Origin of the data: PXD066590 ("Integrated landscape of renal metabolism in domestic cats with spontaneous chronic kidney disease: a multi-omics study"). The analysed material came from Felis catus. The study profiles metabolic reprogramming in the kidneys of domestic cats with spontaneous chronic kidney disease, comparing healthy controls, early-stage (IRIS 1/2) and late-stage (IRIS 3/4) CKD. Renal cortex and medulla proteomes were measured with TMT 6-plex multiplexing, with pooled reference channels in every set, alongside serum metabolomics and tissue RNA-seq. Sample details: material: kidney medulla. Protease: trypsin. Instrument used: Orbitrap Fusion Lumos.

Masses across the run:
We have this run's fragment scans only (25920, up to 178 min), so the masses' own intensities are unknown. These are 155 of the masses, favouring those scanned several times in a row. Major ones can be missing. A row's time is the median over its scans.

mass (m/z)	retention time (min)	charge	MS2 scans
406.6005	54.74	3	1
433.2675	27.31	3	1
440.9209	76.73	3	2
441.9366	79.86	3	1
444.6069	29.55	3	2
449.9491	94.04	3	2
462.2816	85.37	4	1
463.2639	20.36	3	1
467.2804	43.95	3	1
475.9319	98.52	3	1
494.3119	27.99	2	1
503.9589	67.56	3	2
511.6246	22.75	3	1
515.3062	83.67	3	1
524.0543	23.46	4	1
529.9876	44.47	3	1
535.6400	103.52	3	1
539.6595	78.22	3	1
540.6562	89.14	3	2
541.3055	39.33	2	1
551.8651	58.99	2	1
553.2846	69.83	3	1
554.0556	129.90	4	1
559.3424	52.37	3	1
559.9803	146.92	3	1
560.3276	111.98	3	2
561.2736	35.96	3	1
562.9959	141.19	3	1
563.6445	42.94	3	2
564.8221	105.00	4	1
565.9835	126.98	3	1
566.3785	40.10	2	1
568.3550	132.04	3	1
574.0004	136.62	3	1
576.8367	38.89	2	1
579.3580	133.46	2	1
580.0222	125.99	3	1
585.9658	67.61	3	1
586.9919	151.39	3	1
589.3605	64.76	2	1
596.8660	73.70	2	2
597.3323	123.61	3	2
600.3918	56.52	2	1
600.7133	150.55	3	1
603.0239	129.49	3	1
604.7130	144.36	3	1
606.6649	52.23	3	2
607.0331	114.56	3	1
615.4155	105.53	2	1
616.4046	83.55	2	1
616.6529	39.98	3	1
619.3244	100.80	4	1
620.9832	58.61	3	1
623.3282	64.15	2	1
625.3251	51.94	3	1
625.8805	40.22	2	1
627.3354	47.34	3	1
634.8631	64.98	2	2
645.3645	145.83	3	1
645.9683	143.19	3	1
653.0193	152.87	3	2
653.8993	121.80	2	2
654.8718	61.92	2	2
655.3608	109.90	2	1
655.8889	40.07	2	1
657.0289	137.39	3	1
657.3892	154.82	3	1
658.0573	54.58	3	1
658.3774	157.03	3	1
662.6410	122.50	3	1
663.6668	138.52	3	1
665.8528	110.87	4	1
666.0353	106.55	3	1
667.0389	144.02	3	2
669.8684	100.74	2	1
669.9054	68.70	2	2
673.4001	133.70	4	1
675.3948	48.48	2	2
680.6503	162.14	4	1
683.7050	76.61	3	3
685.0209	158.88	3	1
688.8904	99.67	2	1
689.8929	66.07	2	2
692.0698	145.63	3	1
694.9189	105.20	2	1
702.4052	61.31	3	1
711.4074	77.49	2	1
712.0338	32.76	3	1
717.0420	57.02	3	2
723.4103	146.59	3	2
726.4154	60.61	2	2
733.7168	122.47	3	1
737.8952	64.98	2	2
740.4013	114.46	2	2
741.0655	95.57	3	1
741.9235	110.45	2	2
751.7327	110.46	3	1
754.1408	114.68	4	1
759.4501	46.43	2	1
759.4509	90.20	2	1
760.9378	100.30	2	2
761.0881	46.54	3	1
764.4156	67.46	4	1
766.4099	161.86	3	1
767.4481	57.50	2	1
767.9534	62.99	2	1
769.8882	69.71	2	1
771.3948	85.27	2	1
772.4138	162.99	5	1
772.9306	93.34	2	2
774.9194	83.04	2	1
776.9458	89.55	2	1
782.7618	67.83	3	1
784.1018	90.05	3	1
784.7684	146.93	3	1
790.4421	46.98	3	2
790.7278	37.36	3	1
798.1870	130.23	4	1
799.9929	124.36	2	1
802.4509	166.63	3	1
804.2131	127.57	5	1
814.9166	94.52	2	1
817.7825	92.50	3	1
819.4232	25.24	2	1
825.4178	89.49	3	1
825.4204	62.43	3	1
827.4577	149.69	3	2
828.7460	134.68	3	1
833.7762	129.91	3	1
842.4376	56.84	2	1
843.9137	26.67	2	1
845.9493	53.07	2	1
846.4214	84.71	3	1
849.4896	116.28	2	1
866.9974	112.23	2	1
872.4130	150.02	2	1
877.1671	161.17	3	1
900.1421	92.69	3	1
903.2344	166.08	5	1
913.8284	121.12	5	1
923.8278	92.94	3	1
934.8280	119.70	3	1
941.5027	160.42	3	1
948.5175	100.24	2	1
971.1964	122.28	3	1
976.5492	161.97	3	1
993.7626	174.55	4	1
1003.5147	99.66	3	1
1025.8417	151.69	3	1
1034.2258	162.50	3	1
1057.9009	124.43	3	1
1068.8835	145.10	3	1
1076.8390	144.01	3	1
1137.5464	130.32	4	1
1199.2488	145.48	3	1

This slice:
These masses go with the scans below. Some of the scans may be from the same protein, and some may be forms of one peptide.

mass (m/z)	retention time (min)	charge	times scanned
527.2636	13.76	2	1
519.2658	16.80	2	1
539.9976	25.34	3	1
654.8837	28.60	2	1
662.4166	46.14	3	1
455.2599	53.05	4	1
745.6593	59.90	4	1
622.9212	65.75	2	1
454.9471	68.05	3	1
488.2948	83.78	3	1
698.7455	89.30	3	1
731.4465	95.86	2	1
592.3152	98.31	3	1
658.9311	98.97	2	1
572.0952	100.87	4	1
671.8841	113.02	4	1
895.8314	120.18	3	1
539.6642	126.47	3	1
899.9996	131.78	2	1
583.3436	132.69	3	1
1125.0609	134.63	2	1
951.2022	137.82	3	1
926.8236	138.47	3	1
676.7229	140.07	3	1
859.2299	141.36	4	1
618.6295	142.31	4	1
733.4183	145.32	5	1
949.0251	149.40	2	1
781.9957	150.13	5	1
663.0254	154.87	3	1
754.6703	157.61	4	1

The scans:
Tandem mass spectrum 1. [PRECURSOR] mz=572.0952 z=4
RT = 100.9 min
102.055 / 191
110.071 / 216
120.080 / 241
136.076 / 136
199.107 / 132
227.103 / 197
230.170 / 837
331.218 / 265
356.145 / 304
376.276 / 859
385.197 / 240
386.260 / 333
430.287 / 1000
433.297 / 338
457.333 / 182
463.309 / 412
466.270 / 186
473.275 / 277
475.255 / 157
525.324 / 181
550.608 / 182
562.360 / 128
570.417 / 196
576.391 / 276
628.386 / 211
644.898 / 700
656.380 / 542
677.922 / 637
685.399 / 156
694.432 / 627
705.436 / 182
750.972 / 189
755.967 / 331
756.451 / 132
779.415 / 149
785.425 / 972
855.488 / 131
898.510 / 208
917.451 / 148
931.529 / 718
Peptide: (tmt)-TVPEELVK(tmt)PEELSK(tmt), probability 99%
Marked peaks:
376.276: y1
463.309: y2
576.391: y3
705.436: y4
931.529: y6
466.270: y6^2
644.898: y7^2
694.432: y8^2
750.972: y9^2
331.218: b1
430.287: b2
656.380: b4
785.425: b5
898.510: b6
677.922: b8^2
855.488: b11^2
628.386: a4
199.107: internal PE-CO
227.103: internal PE
356.145: internal PEE
457.333: internal VK(tmt)
570.417: internal LVK(tmt)
102.055: immonium E
230.170: cleaved tag

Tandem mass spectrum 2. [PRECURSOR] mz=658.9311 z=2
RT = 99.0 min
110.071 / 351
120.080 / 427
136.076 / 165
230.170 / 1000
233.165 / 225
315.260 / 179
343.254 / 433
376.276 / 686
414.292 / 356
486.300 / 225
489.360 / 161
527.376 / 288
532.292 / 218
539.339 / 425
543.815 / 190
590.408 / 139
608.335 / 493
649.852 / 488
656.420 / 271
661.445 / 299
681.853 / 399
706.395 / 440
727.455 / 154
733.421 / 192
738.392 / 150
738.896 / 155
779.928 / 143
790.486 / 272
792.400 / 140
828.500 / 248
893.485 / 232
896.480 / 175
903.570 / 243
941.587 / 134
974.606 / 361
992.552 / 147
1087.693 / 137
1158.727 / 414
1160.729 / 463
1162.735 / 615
Peptide: (tmt)-LALEATIK(tmt), probability 99%
Marked peaks:
376.276: y1
489.360: y2
590.408: y3
661.445: y4
790.486: y5
903.570: y6
974.606: y7
343.254: b1
414.292: b2
527.376: b3
656.420: b4
727.455: b5
828.500: b6
941.587: b7
315.260: a1
230.170: cleaved tag

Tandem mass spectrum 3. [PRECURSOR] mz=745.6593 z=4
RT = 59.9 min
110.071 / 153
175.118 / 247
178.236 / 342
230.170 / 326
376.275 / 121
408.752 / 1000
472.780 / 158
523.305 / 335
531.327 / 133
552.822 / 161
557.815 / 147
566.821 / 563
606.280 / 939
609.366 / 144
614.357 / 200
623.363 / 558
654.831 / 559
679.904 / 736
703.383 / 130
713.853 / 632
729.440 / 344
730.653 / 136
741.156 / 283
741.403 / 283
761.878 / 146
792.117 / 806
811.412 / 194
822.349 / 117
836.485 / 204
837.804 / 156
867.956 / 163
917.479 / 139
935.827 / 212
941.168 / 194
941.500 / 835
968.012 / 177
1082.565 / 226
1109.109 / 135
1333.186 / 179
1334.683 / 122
Peptide: (tmt)-K(tmt)GGDQTSLLVVDK(tmt)ETDHMYR, probability 99%
Marked peaks:
175.118: y1
606.280: y4
822.349: y6
654.831: y8^2
761.878: y10^2
811.412: y11^2
867.956: y12^2
968.012: y14^2
1082.565: y16^2
408.752: b4^2
472.780: b5^2
523.305: b6^2
566.821: b7^2
623.363: b8^2
679.904: b9^2
729.440: b10^2
836.485: b12^2
792.117: b16^3
837.804: b17^3
557.815: b7-H2O^2
614.357: b8-H2O^2
741.156: parent-H2O^4
741.403: parent-NH3^4
703.383: internal DK(tmt)ET
110.071: immonium H
230.170: cleaved tag

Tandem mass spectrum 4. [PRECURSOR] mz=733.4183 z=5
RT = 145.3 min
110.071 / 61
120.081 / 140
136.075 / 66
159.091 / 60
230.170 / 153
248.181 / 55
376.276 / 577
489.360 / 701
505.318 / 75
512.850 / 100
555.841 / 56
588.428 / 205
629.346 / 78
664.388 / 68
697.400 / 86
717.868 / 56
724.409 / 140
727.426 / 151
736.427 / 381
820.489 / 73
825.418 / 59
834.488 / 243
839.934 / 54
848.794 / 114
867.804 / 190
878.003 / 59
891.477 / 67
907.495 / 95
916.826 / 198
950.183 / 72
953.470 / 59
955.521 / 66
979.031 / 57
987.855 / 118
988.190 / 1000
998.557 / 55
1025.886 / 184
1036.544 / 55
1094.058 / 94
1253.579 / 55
Peptide: (tmt)-IDGNLVIRPYTPVSSDDDK(tmt)GFVDLVIK(tmt), probability 99%
Marked peaks:
376.276: y1
489.360: y2
588.428: y3
998.557: y14^2
629.346: b4
555.841: b8^2
736.427: b11^2
834.488: b13^2
878.003: b14^2
979.031: b16^2
1036.544: b17^2
1094.058: b18^2
848.794: b19^3
867.804: b20^3
916.826: b21^3
988.190: b23^3
1025.886: b24^3
727.426: b11-H2O^2
120.081: immonium F
136.075: immonium Y
230.170: cleaved tag

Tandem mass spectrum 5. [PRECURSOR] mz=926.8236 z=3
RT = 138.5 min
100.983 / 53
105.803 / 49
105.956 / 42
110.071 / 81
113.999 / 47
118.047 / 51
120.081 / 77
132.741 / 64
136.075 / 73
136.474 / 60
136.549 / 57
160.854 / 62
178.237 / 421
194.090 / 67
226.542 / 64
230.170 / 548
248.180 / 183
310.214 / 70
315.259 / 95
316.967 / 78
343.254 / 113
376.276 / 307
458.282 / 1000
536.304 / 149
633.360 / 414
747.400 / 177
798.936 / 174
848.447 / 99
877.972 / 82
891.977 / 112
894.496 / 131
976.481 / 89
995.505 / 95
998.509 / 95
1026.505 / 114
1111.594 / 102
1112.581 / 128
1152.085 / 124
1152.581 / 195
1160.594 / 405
Peptide: (tmt)-LDPPNRPETSFLWFTNPC(cam)K(tmt) via the M+1 peak, probability 99%
Marked peaks:
376.276: y1
536.304: y2
633.360: y3
747.400: y4
848.447: y5
995.505: y6
1160.594: y17^2
343.254: b1
458.282: b2
798.936: b12^2
891.977: b13^2
1152.085: y17-NH3^2
1112.581: b17-H2O^2
315.259: a1
120.081: immonium F
230.170: cleaved tag
1152.581: y17-NH3^2+i

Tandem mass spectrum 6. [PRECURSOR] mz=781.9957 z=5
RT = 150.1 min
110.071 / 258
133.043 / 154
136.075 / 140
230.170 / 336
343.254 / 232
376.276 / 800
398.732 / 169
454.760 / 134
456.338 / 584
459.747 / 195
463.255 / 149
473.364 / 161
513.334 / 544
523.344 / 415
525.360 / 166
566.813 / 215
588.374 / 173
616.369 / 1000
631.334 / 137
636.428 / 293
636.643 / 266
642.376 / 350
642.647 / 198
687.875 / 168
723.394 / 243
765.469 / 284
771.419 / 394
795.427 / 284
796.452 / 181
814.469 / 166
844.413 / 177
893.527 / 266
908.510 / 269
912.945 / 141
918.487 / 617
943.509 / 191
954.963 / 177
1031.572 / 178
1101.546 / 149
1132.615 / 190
Peptide: (tmt)-ILC(cam)PTEEEVSHYHTLYMQALETLFEEHK(tmt), probability 99%
Marked peaks:
376.276: y1
513.334: y2
642.376: y3
771.419: y4
918.487: y5
459.747: y5^2
1031.572: y6
1132.615: y7
566.813: y7^2
631.334: y8^2
687.875: y9^2
723.394: y10^2
343.254: b1
456.338: b2
616.369: b3
814.469: b5
943.509: b6
844.413: b12^2
912.945: b13^2
642.647: b14^3
1101.546: b16^2
796.452: b5-H2O
588.374: a3
110.071: immonium H
133.043: immonium C(cam)
136.075: immonium Y
230.170: cleaved tag

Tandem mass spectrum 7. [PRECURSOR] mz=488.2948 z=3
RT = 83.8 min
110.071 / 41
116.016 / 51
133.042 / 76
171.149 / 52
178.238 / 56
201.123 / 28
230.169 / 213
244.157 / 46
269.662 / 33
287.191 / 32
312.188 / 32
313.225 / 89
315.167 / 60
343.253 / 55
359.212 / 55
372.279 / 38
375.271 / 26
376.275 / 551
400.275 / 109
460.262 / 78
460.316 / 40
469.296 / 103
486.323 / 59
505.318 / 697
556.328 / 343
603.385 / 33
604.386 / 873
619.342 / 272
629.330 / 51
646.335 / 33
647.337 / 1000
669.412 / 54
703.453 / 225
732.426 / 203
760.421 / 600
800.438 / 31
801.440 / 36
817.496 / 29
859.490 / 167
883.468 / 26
Peptide: (tmt)-GISC(cam)IVVEK(tmt), probability 99%
Marked peaks:
376.275: y1
505.318: y2
604.386: y3
703.453: y4
287.191: b1
400.275: b2
647.337: b4
760.421: b5
859.490: b6
244.157: y2-H2O^2
469.296: b3-H2O
629.330: b4-H2O
372.279: a2
619.342: a4
732.426: a5
201.123: internal IS
133.042: immonium C(cam)
230.169: cleaved tag

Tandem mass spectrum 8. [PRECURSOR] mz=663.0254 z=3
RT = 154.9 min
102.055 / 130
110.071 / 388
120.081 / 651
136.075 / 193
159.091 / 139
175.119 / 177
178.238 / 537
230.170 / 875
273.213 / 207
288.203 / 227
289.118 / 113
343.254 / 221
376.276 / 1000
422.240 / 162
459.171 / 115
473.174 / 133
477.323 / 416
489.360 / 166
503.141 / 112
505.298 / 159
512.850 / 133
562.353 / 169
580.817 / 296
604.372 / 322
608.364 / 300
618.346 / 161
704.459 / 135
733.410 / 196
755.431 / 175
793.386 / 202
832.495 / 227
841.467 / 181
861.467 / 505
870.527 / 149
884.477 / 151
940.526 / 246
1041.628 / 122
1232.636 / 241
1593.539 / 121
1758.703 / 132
Peptide: (tmt)-QFVEQLEEFMTK(tmt), probability 99%
Marked peaks:
376.276: y1
477.323: y2
608.364: y3
755.431: y4
884.477: y5
505.298: b2
604.372: b3
733.410: b4
861.467: b5
1232.636: b8
102.055: immonium E
120.081: immonium F
230.170: cleaved tag

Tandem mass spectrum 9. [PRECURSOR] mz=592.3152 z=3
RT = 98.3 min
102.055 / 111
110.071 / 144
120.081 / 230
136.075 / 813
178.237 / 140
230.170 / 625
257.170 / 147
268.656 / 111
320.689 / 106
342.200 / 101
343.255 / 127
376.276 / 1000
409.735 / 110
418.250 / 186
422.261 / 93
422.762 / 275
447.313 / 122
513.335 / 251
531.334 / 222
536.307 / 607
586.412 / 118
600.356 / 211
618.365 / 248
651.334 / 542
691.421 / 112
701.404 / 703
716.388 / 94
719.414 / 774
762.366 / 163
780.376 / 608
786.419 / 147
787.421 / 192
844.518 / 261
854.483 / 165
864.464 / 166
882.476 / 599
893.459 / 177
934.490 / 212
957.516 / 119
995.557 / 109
Peptide: (tmt)-STLSTYLEDC(cam)K(tmt), probability 99%
Marked peaks:
376.276: y1
536.307: y2
268.656: y2^2
651.334: y3
780.376: y4
893.459: y5
418.250: b2
531.334: b3
618.365: b4
719.414: b5
882.476: b6
995.557: b7
762.366: y4-H2O
600.356: b4-H2O
701.404: b5-H2O
864.464: b6-H2O
691.421: a5
854.483: a6
102.055: immonium E
136.075: immonium Y
230.170: cleaved tag

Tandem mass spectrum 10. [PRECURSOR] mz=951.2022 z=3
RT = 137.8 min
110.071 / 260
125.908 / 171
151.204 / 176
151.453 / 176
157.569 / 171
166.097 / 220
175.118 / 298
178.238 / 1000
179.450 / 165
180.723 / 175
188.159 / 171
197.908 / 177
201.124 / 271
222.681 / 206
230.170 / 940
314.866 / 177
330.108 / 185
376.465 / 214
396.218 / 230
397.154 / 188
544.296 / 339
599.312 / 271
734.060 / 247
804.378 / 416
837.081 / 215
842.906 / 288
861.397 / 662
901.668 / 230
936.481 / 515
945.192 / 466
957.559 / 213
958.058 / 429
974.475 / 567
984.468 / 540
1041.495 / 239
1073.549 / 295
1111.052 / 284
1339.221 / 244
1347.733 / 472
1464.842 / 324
Peptide: (tmt)-EANMEGIVTIVGLK(tmt)PETTYAVR via the M+2 peak, probability 90%
Marked peaks:
175.118: y1
936.481: y8
544.296: b3
804.378: b5
861.397: b6
974.475: b7
1073.549: b8
957.559: b14^2
230.170: cleaved tag
958.058: b14^2+i

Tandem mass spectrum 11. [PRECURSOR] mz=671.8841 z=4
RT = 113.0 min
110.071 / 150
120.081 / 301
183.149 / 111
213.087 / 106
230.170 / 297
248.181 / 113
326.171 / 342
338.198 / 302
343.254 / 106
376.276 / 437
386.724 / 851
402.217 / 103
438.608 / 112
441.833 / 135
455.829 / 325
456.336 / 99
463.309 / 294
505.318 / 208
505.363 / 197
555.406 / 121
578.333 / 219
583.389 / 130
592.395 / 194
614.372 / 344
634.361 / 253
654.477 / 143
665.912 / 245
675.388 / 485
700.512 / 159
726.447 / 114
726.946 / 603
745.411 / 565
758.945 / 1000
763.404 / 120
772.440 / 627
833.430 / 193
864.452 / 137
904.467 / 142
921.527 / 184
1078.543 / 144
Peptide: (tmt)-K(tmt)IPIVSSM(ox)ADPLDAPPDSK(tmt), probability 99%
Marked peaks:
376.276: y1
463.309: y2
578.333: y3
675.388: y4
338.198: y4^2
772.440: y5
386.724: y5^2
700.512: b2
455.829: b4^2
505.363: b5^2
592.395: b7^2
665.912: b8^2
758.945: b10^2
921.527: b13^2
583.389: b7-H2O^2
213.087: internal DP
326.171: internal DPL
230.170: cleaved tag

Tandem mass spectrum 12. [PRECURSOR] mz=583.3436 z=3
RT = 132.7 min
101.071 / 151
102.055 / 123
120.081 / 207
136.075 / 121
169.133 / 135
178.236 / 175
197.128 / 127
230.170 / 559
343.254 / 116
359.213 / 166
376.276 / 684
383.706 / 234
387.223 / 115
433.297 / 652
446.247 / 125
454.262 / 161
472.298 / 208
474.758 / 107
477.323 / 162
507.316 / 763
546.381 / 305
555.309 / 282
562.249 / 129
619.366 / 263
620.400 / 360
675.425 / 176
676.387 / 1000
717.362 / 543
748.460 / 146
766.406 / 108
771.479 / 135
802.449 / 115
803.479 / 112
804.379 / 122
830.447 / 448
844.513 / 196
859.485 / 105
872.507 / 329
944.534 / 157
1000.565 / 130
Peptide: (tmt)-EIFGPVQQIMK(tmt), probability 99%
Marked peaks:
376.276: y1
507.316: y2
620.400: y3
748.460: y4
359.213: b1
472.298: b2
619.366: b3
676.387: b4
872.507: b6
1000.565: b7
859.485: y5-NH3
844.513: a6
169.133: internal PV-CO
197.128: internal PV
101.071: immonium Q
102.055: immonium E
120.081: immonium F
230.170: cleaved tag

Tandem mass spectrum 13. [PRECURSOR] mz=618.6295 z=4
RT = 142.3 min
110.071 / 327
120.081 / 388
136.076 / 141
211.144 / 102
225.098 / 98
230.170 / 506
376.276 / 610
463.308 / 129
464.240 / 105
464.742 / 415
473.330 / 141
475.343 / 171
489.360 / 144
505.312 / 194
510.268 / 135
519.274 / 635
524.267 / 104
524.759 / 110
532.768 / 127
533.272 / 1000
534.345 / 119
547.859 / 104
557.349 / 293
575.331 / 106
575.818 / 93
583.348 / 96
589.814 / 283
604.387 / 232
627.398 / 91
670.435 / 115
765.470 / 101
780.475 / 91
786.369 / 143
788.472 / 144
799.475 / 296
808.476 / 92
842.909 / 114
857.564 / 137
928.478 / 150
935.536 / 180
Peptide: (tmt)-DVIIEIEDTK(tmt)PLLASK(tmt), probability 99%
Marked peaks:
376.276: y1
463.308: y2
534.345: y3
857.564: y6
780.475: y10^2
557.349: b3
670.435: b4
799.475: b5
230.170: cleaved tag

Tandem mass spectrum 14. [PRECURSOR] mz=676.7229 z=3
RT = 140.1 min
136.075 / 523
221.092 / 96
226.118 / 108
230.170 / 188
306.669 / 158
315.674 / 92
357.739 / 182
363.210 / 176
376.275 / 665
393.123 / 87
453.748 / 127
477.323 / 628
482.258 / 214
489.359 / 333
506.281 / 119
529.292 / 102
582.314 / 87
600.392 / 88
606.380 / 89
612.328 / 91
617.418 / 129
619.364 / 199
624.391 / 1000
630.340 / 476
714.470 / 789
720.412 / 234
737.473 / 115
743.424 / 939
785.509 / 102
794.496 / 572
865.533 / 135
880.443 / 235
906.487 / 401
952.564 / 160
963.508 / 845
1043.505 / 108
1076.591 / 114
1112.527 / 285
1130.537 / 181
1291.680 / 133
Peptide: (tmt)-ANNTLYGLSAGIFTK(tmt), probability 99%
Marked peaks:
376.275: y1
477.323: y2
624.391: y3
737.473: y4
794.496: y5
865.533: y6
952.564: y7
529.292: b3
630.340: b4
743.424: b5
906.487: b6
963.508: b7
1076.591: b8
1291.680: b11
606.380: y3-H2O
612.328: b4-H2O
221.092: internal YG
136.075: immonium Y
230.170: cleaved tag
Looks chimeric with: (tmt)-FELTC(cam)YSLAPQIK(tmt) [z=3] - y2 489.359, b2 506.281, y3 617.418, b3 619.364, y4 714.470, b4 720.412, y5 785.509, b5 880.443, b6 1043.505, b7 1130.537

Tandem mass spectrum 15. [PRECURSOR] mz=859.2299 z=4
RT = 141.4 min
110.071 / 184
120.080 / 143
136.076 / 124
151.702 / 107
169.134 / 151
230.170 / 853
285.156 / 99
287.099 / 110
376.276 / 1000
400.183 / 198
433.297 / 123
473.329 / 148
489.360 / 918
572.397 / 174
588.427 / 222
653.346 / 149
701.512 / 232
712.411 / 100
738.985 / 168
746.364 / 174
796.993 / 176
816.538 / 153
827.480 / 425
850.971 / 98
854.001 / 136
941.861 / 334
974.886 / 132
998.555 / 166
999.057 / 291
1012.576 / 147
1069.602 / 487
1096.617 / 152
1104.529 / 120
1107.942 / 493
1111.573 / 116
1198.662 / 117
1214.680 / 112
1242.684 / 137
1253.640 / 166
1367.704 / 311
Compared with scan 4, the neutral mass is about 229.16 Da lighter. Recurring here: that scan's y1, y2, y3 and y14^2. Shifted by that mass: that scan's b4 to 400.183.
Peptide: IDGNLVIRPYTPVSSDDDK(tmt)GFVDLVIK(tmt), probability 90%
Marked peaks:
376.276: y1
489.360: y2
588.427: y3
701.512: y4
816.538: y5
738.985: y9^2
854.001: y11^2
998.555: y14^2
1096.617: y16^2
400.183: b4
1242.684: b11
285.156: internal GNL
287.099: internal DGN
120.080: immonium F
136.076: immonium Y
230.170: cleaved tag
999.057: y14^2+i

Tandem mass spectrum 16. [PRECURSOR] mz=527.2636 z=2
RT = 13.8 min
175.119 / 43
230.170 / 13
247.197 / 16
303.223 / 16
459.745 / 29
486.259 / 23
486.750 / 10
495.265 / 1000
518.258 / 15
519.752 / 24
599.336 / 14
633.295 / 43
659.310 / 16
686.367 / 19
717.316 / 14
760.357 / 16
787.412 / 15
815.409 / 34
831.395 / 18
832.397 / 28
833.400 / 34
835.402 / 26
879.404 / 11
Peptide: (tmt)-TM(ox)NASER, probability 60%
Marked peaks:
175.119: y1
879.404: b6
659.310: y6-CH4SO
599.336: b4-CH4SO
686.367: b5-CH4SO
815.409: b6-CH4SO
303.223: a1
495.265: parent-CH4SO^2
518.258: parent-H2O^2
230.170: cleaved tag

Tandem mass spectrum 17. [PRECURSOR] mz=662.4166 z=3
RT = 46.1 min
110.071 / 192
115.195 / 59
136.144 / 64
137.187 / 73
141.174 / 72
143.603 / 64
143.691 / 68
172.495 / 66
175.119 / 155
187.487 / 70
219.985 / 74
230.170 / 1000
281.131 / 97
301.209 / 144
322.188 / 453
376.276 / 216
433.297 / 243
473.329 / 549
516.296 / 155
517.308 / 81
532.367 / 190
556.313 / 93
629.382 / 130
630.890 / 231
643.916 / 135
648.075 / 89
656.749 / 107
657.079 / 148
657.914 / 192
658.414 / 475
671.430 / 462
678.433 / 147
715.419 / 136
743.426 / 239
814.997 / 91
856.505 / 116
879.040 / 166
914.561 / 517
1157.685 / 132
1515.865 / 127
Peptide: (tmt)-ASQLNITK(tmt)PTPK(tmt), probability 99%
Marked peaks:
376.276: y1
473.329: y2
671.430: y4
301.209: b1
516.296: b3
629.382: b4
743.426: b5
856.505: b6
657.914: b8^2
656.749: parent-NH3^3
230.170: cleaved tag
657.079: parent-NH3^3+i

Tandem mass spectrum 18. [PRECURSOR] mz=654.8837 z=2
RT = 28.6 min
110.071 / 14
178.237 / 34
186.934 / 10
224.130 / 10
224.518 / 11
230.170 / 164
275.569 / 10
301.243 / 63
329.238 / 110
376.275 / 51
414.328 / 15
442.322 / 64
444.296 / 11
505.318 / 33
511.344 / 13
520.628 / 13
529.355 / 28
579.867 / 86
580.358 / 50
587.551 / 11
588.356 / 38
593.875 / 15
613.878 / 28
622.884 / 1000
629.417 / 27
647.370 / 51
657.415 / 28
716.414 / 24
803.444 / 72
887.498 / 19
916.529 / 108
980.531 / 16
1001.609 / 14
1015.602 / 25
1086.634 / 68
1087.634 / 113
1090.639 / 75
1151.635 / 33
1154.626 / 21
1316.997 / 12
Peptide: (tmt)-VLSQM(ox)EK(tmt), probability 99%
Marked peaks:
376.275: y1
505.318: y2
980.531: y6
329.238: b1
442.322: b2
529.355: b3
657.415: b4
588.356: y3-CH4SO
716.414: y4-CH4SO
803.444: y5-CH4SO
916.529: y6-CH4SO
511.344: b3-H2O
301.243: a1
414.328: a2
629.417: a4
622.884: parent-CH4SO^2
230.170: cleaved tag

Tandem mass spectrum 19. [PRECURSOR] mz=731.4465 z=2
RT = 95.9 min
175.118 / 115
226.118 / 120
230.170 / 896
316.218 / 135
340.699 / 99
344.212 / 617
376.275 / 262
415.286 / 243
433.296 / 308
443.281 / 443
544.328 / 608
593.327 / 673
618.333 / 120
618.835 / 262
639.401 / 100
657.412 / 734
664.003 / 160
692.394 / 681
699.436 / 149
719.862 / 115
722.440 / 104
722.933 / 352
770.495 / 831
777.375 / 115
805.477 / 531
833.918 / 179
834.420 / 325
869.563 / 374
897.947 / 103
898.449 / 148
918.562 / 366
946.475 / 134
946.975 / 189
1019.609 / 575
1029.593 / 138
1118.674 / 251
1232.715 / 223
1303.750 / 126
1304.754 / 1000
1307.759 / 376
Peptide: (tmt)-NVTLLVC(cam)GK(tmt), probability 99%
Marked peaks:
376.275: y1
433.296: y2
593.327: y3
692.394: y4
805.477: y5
918.562: y6
1019.609: y7
1118.674: y8
344.212: b1
443.281: b2
544.328: b3
657.412: b4
770.495: b5
869.563: b6
1029.593: b7
639.401: b4-H2O
316.218: a1
415.286: a2
722.440: parent-H2O^2
722.933: parent-NH3^2
230.170: cleaved tag

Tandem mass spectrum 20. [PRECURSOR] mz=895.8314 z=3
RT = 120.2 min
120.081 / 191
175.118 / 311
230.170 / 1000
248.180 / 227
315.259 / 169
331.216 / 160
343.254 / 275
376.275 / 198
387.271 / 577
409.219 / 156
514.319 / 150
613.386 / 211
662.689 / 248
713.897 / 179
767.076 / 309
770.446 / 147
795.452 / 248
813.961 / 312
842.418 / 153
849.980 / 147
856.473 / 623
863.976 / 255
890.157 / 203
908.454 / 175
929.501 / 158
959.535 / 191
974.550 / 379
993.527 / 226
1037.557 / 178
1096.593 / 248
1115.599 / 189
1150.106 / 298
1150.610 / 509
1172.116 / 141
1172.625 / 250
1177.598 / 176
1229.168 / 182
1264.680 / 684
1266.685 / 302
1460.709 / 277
Peptide: (tmt)-INGVFVDK(tmt)EEHMQVVDLVR, probability 99%
Marked peaks:
175.118: y1
387.271: y3
959.535: y8
1096.593: y9
856.473: y12^2
1172.116: y18^2
343.254: b1
514.319: b3
613.386: b4
974.550: b7
795.452: b10^2
863.976: b11^2
929.501: b12^2
993.527: b13^2
1150.106: b16^2
315.259: a1
890.157: parent-NH3^3
120.081: immonium F
230.170: cleaved tag
1150.610: b16^2+i
1172.625: y18^2+i

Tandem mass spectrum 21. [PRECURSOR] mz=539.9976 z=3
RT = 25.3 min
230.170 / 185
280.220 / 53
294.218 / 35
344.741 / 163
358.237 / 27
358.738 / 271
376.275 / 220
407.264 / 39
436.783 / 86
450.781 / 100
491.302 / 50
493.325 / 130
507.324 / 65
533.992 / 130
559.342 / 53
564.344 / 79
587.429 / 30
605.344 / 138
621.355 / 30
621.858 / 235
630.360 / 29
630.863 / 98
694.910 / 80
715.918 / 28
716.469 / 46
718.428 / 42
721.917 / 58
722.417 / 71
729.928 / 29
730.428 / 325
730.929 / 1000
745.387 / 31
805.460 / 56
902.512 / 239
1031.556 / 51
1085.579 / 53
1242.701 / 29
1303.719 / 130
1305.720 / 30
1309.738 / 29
Peptide: (tmt)-K(tmt)EPSLNDK(tmt), probability 99%
Marked peaks:
376.275: y1
491.302: y2
605.344: y3
718.428: y4
805.460: y5
902.512: y6
1031.556: y7
587.429: b1
294.218: b1^2
716.469: b2
358.738: b2^2
407.264: b3^2
450.781: b4^2
507.324: b5^2
564.344: b6^2
1242.701: b7
621.858: b7^2
533.992: parent-H2O^3
230.170: cleaved tag

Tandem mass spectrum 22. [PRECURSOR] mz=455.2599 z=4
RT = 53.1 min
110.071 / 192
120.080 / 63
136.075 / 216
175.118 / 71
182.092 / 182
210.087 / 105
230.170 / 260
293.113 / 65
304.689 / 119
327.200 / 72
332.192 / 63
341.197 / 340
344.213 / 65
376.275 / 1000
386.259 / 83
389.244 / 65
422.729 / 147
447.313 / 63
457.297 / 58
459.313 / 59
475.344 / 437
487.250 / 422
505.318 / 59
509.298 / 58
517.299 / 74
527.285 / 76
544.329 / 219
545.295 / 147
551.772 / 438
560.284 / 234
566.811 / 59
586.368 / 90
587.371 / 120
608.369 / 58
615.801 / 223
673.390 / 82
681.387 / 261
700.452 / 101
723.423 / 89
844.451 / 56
Peptide: (tmt)-NISHYEEQLVK(tmt), probability 99%
Marked peaks:
376.275: y1
475.344: y2
344.213: b1
457.297: b2
544.329: b3
681.387: b4
341.197: b4^2
844.451: b5
422.729: b5^2
487.250: b6^2
551.772: b7^2
615.801: b8^2
332.192: b4-H2O^2
293.113: internal YE
110.071: immonium H
136.075: immonium Y
230.170: cleaved tag

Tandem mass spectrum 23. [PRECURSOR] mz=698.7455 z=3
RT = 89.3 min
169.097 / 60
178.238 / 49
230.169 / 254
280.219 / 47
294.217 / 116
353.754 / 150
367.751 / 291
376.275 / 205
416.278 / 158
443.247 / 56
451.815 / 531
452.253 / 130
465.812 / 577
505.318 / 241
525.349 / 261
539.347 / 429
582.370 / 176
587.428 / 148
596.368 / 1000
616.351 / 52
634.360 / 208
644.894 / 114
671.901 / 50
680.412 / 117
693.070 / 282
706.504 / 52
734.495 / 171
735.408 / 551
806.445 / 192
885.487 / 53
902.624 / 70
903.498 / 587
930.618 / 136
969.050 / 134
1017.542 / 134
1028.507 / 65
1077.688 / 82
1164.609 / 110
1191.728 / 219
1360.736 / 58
Peptide: (tmt)-K(tmt)FPVFNPATEEK(tmt), probability 99%
Marked peaks:
376.275: y1
505.318: y2
634.360: y3
735.408: y4
806.445: y5
903.498: y6
452.253: y6^2
1017.542: y7
1164.609: y8
1360.736: y10
587.428: b1
294.217: b1^2
734.495: b2
367.751: b2^2
416.278: b3^2
930.618: b4
465.812: b4^2
1077.688: b5
539.347: b5^2
1191.728: b6
596.368: b6^2
644.894: b7^2
680.412: b8^2
616.351: y3-H2O
885.487: y6-H2O
443.247: y6-H2O^2
671.901: b8-NH3^2
706.504: a2
902.624: a4
693.070: parent-NH3^3
169.097: internal PA
230.169: cleaved tag

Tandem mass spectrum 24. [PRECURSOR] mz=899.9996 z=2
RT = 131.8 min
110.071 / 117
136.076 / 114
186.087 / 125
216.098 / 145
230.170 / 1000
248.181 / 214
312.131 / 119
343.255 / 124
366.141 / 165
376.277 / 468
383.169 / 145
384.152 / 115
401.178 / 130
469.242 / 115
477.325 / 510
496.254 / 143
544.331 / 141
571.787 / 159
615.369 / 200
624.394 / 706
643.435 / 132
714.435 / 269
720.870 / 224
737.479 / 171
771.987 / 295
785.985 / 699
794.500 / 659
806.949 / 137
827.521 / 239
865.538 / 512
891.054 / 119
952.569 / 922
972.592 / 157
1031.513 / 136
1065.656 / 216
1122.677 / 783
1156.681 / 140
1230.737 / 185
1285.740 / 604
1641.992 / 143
Against scan 14, the neutral mass is about 229.16 Da lighter. The peaks in common include scan 14's y1, y2, y3, y4, y5, y6 and y7. Moved by the same mass: that scan's b4 to 401.178.
Peptide: ANNTLYGLSAGIFTK(tmt), probability 99%
Marked peaks:
376.277: y1
477.325: y2
624.394: y3
737.479: y4
794.500: y5
865.538: y6
952.569: y7
1065.656: y8
1122.677: y9
1285.740: y10
186.087: b2
401.178: b4
383.169: b4-H2O
384.152: b4-NH3
496.254: b5-H2O
216.098: internal NT
136.076: immonium Y
230.170: cleaved tag

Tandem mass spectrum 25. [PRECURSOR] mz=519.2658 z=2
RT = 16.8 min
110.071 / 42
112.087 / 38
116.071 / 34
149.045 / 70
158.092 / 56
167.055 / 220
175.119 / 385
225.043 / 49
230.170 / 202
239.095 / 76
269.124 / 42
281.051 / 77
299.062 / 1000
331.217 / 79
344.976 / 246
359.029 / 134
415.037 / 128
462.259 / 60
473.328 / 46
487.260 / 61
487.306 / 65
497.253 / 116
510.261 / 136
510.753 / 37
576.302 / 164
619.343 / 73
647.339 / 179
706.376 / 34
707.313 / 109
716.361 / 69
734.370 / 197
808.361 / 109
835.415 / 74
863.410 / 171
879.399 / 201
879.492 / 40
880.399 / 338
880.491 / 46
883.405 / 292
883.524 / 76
Peptide: (tmt)-TMNASER, probability 99%
Marked peaks:
175.119: y1
707.313: y6
331.217: b1
462.259: b2
576.302: b3
647.339: b4
734.370: b5
863.410: b6
158.092: y1-NH3
716.361: b5-H2O
619.343: a4
706.376: a5
835.415: a6
510.261: parent-H2O^2
510.753: parent-NH3^2
112.087: immonium R-NH3
230.170: cleaved tag

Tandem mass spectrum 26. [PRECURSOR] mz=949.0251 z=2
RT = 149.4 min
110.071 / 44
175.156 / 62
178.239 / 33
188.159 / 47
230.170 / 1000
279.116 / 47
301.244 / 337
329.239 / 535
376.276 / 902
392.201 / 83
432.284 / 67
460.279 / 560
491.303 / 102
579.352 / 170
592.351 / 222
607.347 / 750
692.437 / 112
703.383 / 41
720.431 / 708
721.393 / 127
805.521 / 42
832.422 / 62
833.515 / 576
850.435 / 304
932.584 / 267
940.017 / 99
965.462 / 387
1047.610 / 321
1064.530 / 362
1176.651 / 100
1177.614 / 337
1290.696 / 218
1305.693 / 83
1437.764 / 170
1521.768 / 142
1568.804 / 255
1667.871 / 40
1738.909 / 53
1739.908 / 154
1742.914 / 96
Peptide: (tmt)-VMFLLVDEETDK(tmt), probability 99%
Marked peaks:
376.276: y1
491.303: y2
592.351: y3
721.393: y4
850.435: y5
965.462: y6
1064.530: y7
1177.614: y8
1290.696: y9
1437.764: y10
1568.804: y11
329.239: b1
460.279: b2
607.347: b3
720.431: b4
833.515: b5
932.584: b6
1047.610: b7
1176.651: b8
1305.693: b9
1521.768: b11
703.383: y4-H2O
832.422: y5-H2O
301.244: a1
432.284: a2
579.352: a3
692.437: a4
805.521: a5
940.017: parent-H2O^2
279.116: internal MF
392.201: internal MFL
230.170: cleaved tag

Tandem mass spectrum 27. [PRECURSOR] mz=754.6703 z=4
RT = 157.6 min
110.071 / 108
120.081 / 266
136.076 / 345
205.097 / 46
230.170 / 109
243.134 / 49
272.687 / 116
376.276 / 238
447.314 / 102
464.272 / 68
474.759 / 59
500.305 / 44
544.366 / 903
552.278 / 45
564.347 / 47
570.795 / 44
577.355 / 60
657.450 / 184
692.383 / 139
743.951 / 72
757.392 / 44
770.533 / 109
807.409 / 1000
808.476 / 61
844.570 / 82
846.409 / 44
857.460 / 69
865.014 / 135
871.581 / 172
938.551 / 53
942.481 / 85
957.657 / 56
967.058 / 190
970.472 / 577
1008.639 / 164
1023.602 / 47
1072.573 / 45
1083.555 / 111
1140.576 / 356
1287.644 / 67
Peptide: (tmt)-FSLDDYLGFLELDLHHTIIPAK(tmt), probability 99%
Marked peaks:
376.276: y1
447.314: y2
544.366: y3
272.687: y3^2
657.450: y4
770.533: y5
871.581: y6
1008.639: y7
743.951: y11^2
808.476: y12^2
865.014: y13^2
938.551: y14^2
967.058: y15^2
1023.602: y16^2
464.272: b2
577.355: b3
692.383: b4
807.409: b5
970.472: b6
1083.555: b7
1140.576: b8
1287.644: b9
564.347: y8-H2O^2
942.481: a6
205.097: internal GF
243.134: internal LE
110.071: immonium H
120.081: immonium F
136.076: immonium Y
230.170: cleaved tag

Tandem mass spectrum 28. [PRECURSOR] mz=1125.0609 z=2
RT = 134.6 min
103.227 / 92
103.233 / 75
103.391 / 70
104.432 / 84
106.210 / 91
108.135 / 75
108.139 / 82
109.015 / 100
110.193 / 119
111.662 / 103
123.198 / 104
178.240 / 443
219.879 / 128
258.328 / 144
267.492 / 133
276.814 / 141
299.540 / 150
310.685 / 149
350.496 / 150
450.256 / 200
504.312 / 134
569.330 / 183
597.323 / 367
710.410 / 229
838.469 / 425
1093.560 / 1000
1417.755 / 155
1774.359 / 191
Peptide: (tmt)-GYFIQPTVFSNVTDEM(ox)R, probability 90%
Marked peaks:
450.256: b2
597.323: b3
710.410: b4
838.469: b5
569.330: a3

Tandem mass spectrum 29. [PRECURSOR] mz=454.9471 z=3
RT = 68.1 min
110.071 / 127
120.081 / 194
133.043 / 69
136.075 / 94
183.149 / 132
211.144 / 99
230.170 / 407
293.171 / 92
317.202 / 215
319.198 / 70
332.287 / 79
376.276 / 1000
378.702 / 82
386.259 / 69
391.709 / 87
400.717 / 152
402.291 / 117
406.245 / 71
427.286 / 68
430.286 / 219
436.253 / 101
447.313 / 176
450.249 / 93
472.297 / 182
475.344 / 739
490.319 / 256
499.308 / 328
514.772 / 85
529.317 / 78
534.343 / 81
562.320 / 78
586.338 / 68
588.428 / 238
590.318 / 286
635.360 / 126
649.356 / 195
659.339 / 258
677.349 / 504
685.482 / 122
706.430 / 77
Peptide: (tmt)-SLC(cam)SPLVK(tmt) via the M+1 peak, probability 99%
Marked peaks:
376.276: y1
475.344: y2
588.428: y3
685.482: y4
317.202: b1
430.286: b2
590.318: b3
677.349: b4
659.339: b4-H2O
402.291: a2
562.320: a3
649.356: a4
183.149: internal PL-CO
211.144: internal PL
133.043: immonium C(cam)
230.170: cleaved tag

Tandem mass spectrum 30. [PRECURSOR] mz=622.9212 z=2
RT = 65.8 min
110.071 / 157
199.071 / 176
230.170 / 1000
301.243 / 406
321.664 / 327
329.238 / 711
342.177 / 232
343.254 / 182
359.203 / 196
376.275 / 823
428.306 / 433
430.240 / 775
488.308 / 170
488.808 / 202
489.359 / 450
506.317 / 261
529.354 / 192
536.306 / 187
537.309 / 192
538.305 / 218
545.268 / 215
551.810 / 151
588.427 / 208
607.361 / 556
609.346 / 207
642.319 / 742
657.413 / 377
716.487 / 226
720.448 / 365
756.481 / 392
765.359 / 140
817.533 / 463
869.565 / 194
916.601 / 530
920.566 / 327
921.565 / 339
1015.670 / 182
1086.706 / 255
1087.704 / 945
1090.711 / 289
Peptide: (tmt)-VVTQVLK(tmt), probability 95%
Marked peaks:
376.275: y1
489.359: y2
588.427: y3
716.487: y4
817.533: y5
916.601: y6
329.238: b1
428.306: b2
529.354: b3
657.413: b4
756.481: b5
869.565: b6
301.243: a1
230.170: cleaved tag

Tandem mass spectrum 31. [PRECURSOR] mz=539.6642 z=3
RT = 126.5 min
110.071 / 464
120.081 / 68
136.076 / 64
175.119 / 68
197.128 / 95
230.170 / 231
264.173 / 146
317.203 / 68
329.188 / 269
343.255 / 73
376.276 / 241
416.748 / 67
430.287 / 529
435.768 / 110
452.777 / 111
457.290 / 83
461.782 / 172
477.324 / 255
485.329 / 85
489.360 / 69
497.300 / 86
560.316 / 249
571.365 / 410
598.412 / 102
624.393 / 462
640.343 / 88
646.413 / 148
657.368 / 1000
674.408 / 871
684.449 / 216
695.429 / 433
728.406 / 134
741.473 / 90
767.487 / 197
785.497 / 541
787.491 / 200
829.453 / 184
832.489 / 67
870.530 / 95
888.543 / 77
Peptide: (tmt)-LLDITHAFTK(tmt), probability 99%
Marked peaks:
376.276: y1
477.324: y2
624.393: y3
695.429: y4
832.489: y5
416.748: y5^2
343.255: b1
571.365: b3
684.449: b4
785.497: b5
461.782: b6^2
497.300: b7^2
767.487: b5-H2O
452.777: b6-H2O^2
110.071: immonium H
120.081: immonium F
230.170: cleaved tag

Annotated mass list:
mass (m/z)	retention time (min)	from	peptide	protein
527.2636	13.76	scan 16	(tmt)-TM(ox)NASER (uncertain)	ALDH1A1, if the peptide is right
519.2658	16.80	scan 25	(tmt)-TMNASER	ALDH1A1
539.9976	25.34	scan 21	(tmt)-K(tmt)EPSLNDK(tmt)	PDZK1
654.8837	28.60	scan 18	(tmt)-VLSQM(ox)EK(tmt)	GOT1
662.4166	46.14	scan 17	(tmt)-ASQLNITK(tmt)PTPK(tmt)	SLC12A1
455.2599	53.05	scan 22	(tmt)-NISHYEEQLVK(tmt)	PRKAR2A
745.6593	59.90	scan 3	(tmt)-K(tmt)GGDQTSLLVVDK(tmt)ETDHMYR	PDZK1
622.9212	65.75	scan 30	(tmt)-VVTQVLK(tmt)	NNMT
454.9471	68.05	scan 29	(tmt)-SLC(cam)SPLVK(tmt) via the M+1 peak	MYOF
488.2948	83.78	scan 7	(tmt)-GISC(cam)IVVEK(tmt)	ACAD8
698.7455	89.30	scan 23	(tmt)-K(tmt)FPVFNPATEEK(tmt)	ALDH1A1
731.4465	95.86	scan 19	(tmt)-NVTLLVC(cam)GK(tmt)	PDZK1
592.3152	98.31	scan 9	(tmt)-STLSTYLEDC(cam)K(tmt)	NFE2L3
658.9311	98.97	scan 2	(tmt)-LALEATIK(tmt)	SLC12A1
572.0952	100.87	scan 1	(tmt)-TVPEELVK(tmt)PEELSK(tmt)	PRPF19
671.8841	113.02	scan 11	(tmt)-K(tmt)IPIVSSM(ox)ADPLDAPPDSK(tmt)	PDZK1
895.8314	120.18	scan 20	(tmt)-INGVFVDK(tmt)EEHMQVVDLVR	PDZK1
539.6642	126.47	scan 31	(tmt)-LLDITHAFTK(tmt)	SLC12A1
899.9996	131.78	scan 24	ANNTLYGLSAGIFTK(tmt)	ALDH1A1
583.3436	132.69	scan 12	(tmt)-EIFGPVQQIMK(tmt)	ALDH1A1
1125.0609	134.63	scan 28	(tmt)-GYFIQPTVFSNVTDEM(ox)R	ALDH1A1
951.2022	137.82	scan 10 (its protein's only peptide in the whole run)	(tmt)-EANMEGIVTIVGLK(tmt)PETTYAVR via the M+2 peak	NCAM1 (rests on one peptide)
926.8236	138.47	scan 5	(tmt)-LDPPNRPETSFLWFTNPC(cam)K(tmt) via the M+1 peak	MYOF
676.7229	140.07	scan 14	(tmt)-ANNTLYGLSAGIFTK(tmt)	ALDH1A1
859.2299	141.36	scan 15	IDGNLVIRPYTPVSSDDDK(tmt)GFVDLVIK(tmt)	CYB5R3
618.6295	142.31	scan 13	(tmt)-DVIIEIEDTK(tmt)PLLASK(tmt)	MYOF
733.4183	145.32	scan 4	(tmt)-IDGNLVIRPYTPVSSDDDK(tmt)GFVDLVIK(tmt)	CYB5R3
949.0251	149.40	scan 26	(tmt)-VMFLLVDEETDK(tmt)	PDZK1
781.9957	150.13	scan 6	(tmt)-ILC(cam)PTEEEVSHYHTLYMQALETLFEEHK(tmt)	MOGAT3
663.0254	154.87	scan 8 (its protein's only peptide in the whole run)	(tmt)-QFVEQLEEFMTK(tmt)	COG3 (rests on one peptide)
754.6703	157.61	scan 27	(tmt)-FSLDDYLGFLELDLHHTIIPAK(tmt)	MYOF

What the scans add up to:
- Scans 2, 17 and 31: 3 peptides of Solute carrier family 12 member 1 (SLC12A1, A0ABI7XXG8). These scans cover residues 730-739, 872-879 and 897-908 of its 1132 residues.
- Scans 3, 11, 19, 20, 21 and 26: 6 peptides of PDZ domain-containing protein (PDZK1, A0ABI7ZKX1). These scans cover residues 133-151, 185-192, 282-293, 385-404, 522-530 and 540-558 of its 592 residues.
- Scans 5, 13, 27 and 29: 4 peptides of C2 domain-containing protein (MYOF, A0ABI7XJ63). These scans cover residues 1230-1237, 1427-1442, 1912-1933 and 2015-2033 of its 2080 residues.
- Scans 12, 14, 23, 24, 25 and 28: 5 peptides of Aldehyde dehydrogenase domain-containing protein (ALDH1A1, A0ABI7Y9T4). These scans cover residues 37-48, 79-85, 379-395, 400-410 and 421-435 of its 501 residues. Scan 16 may belong here too.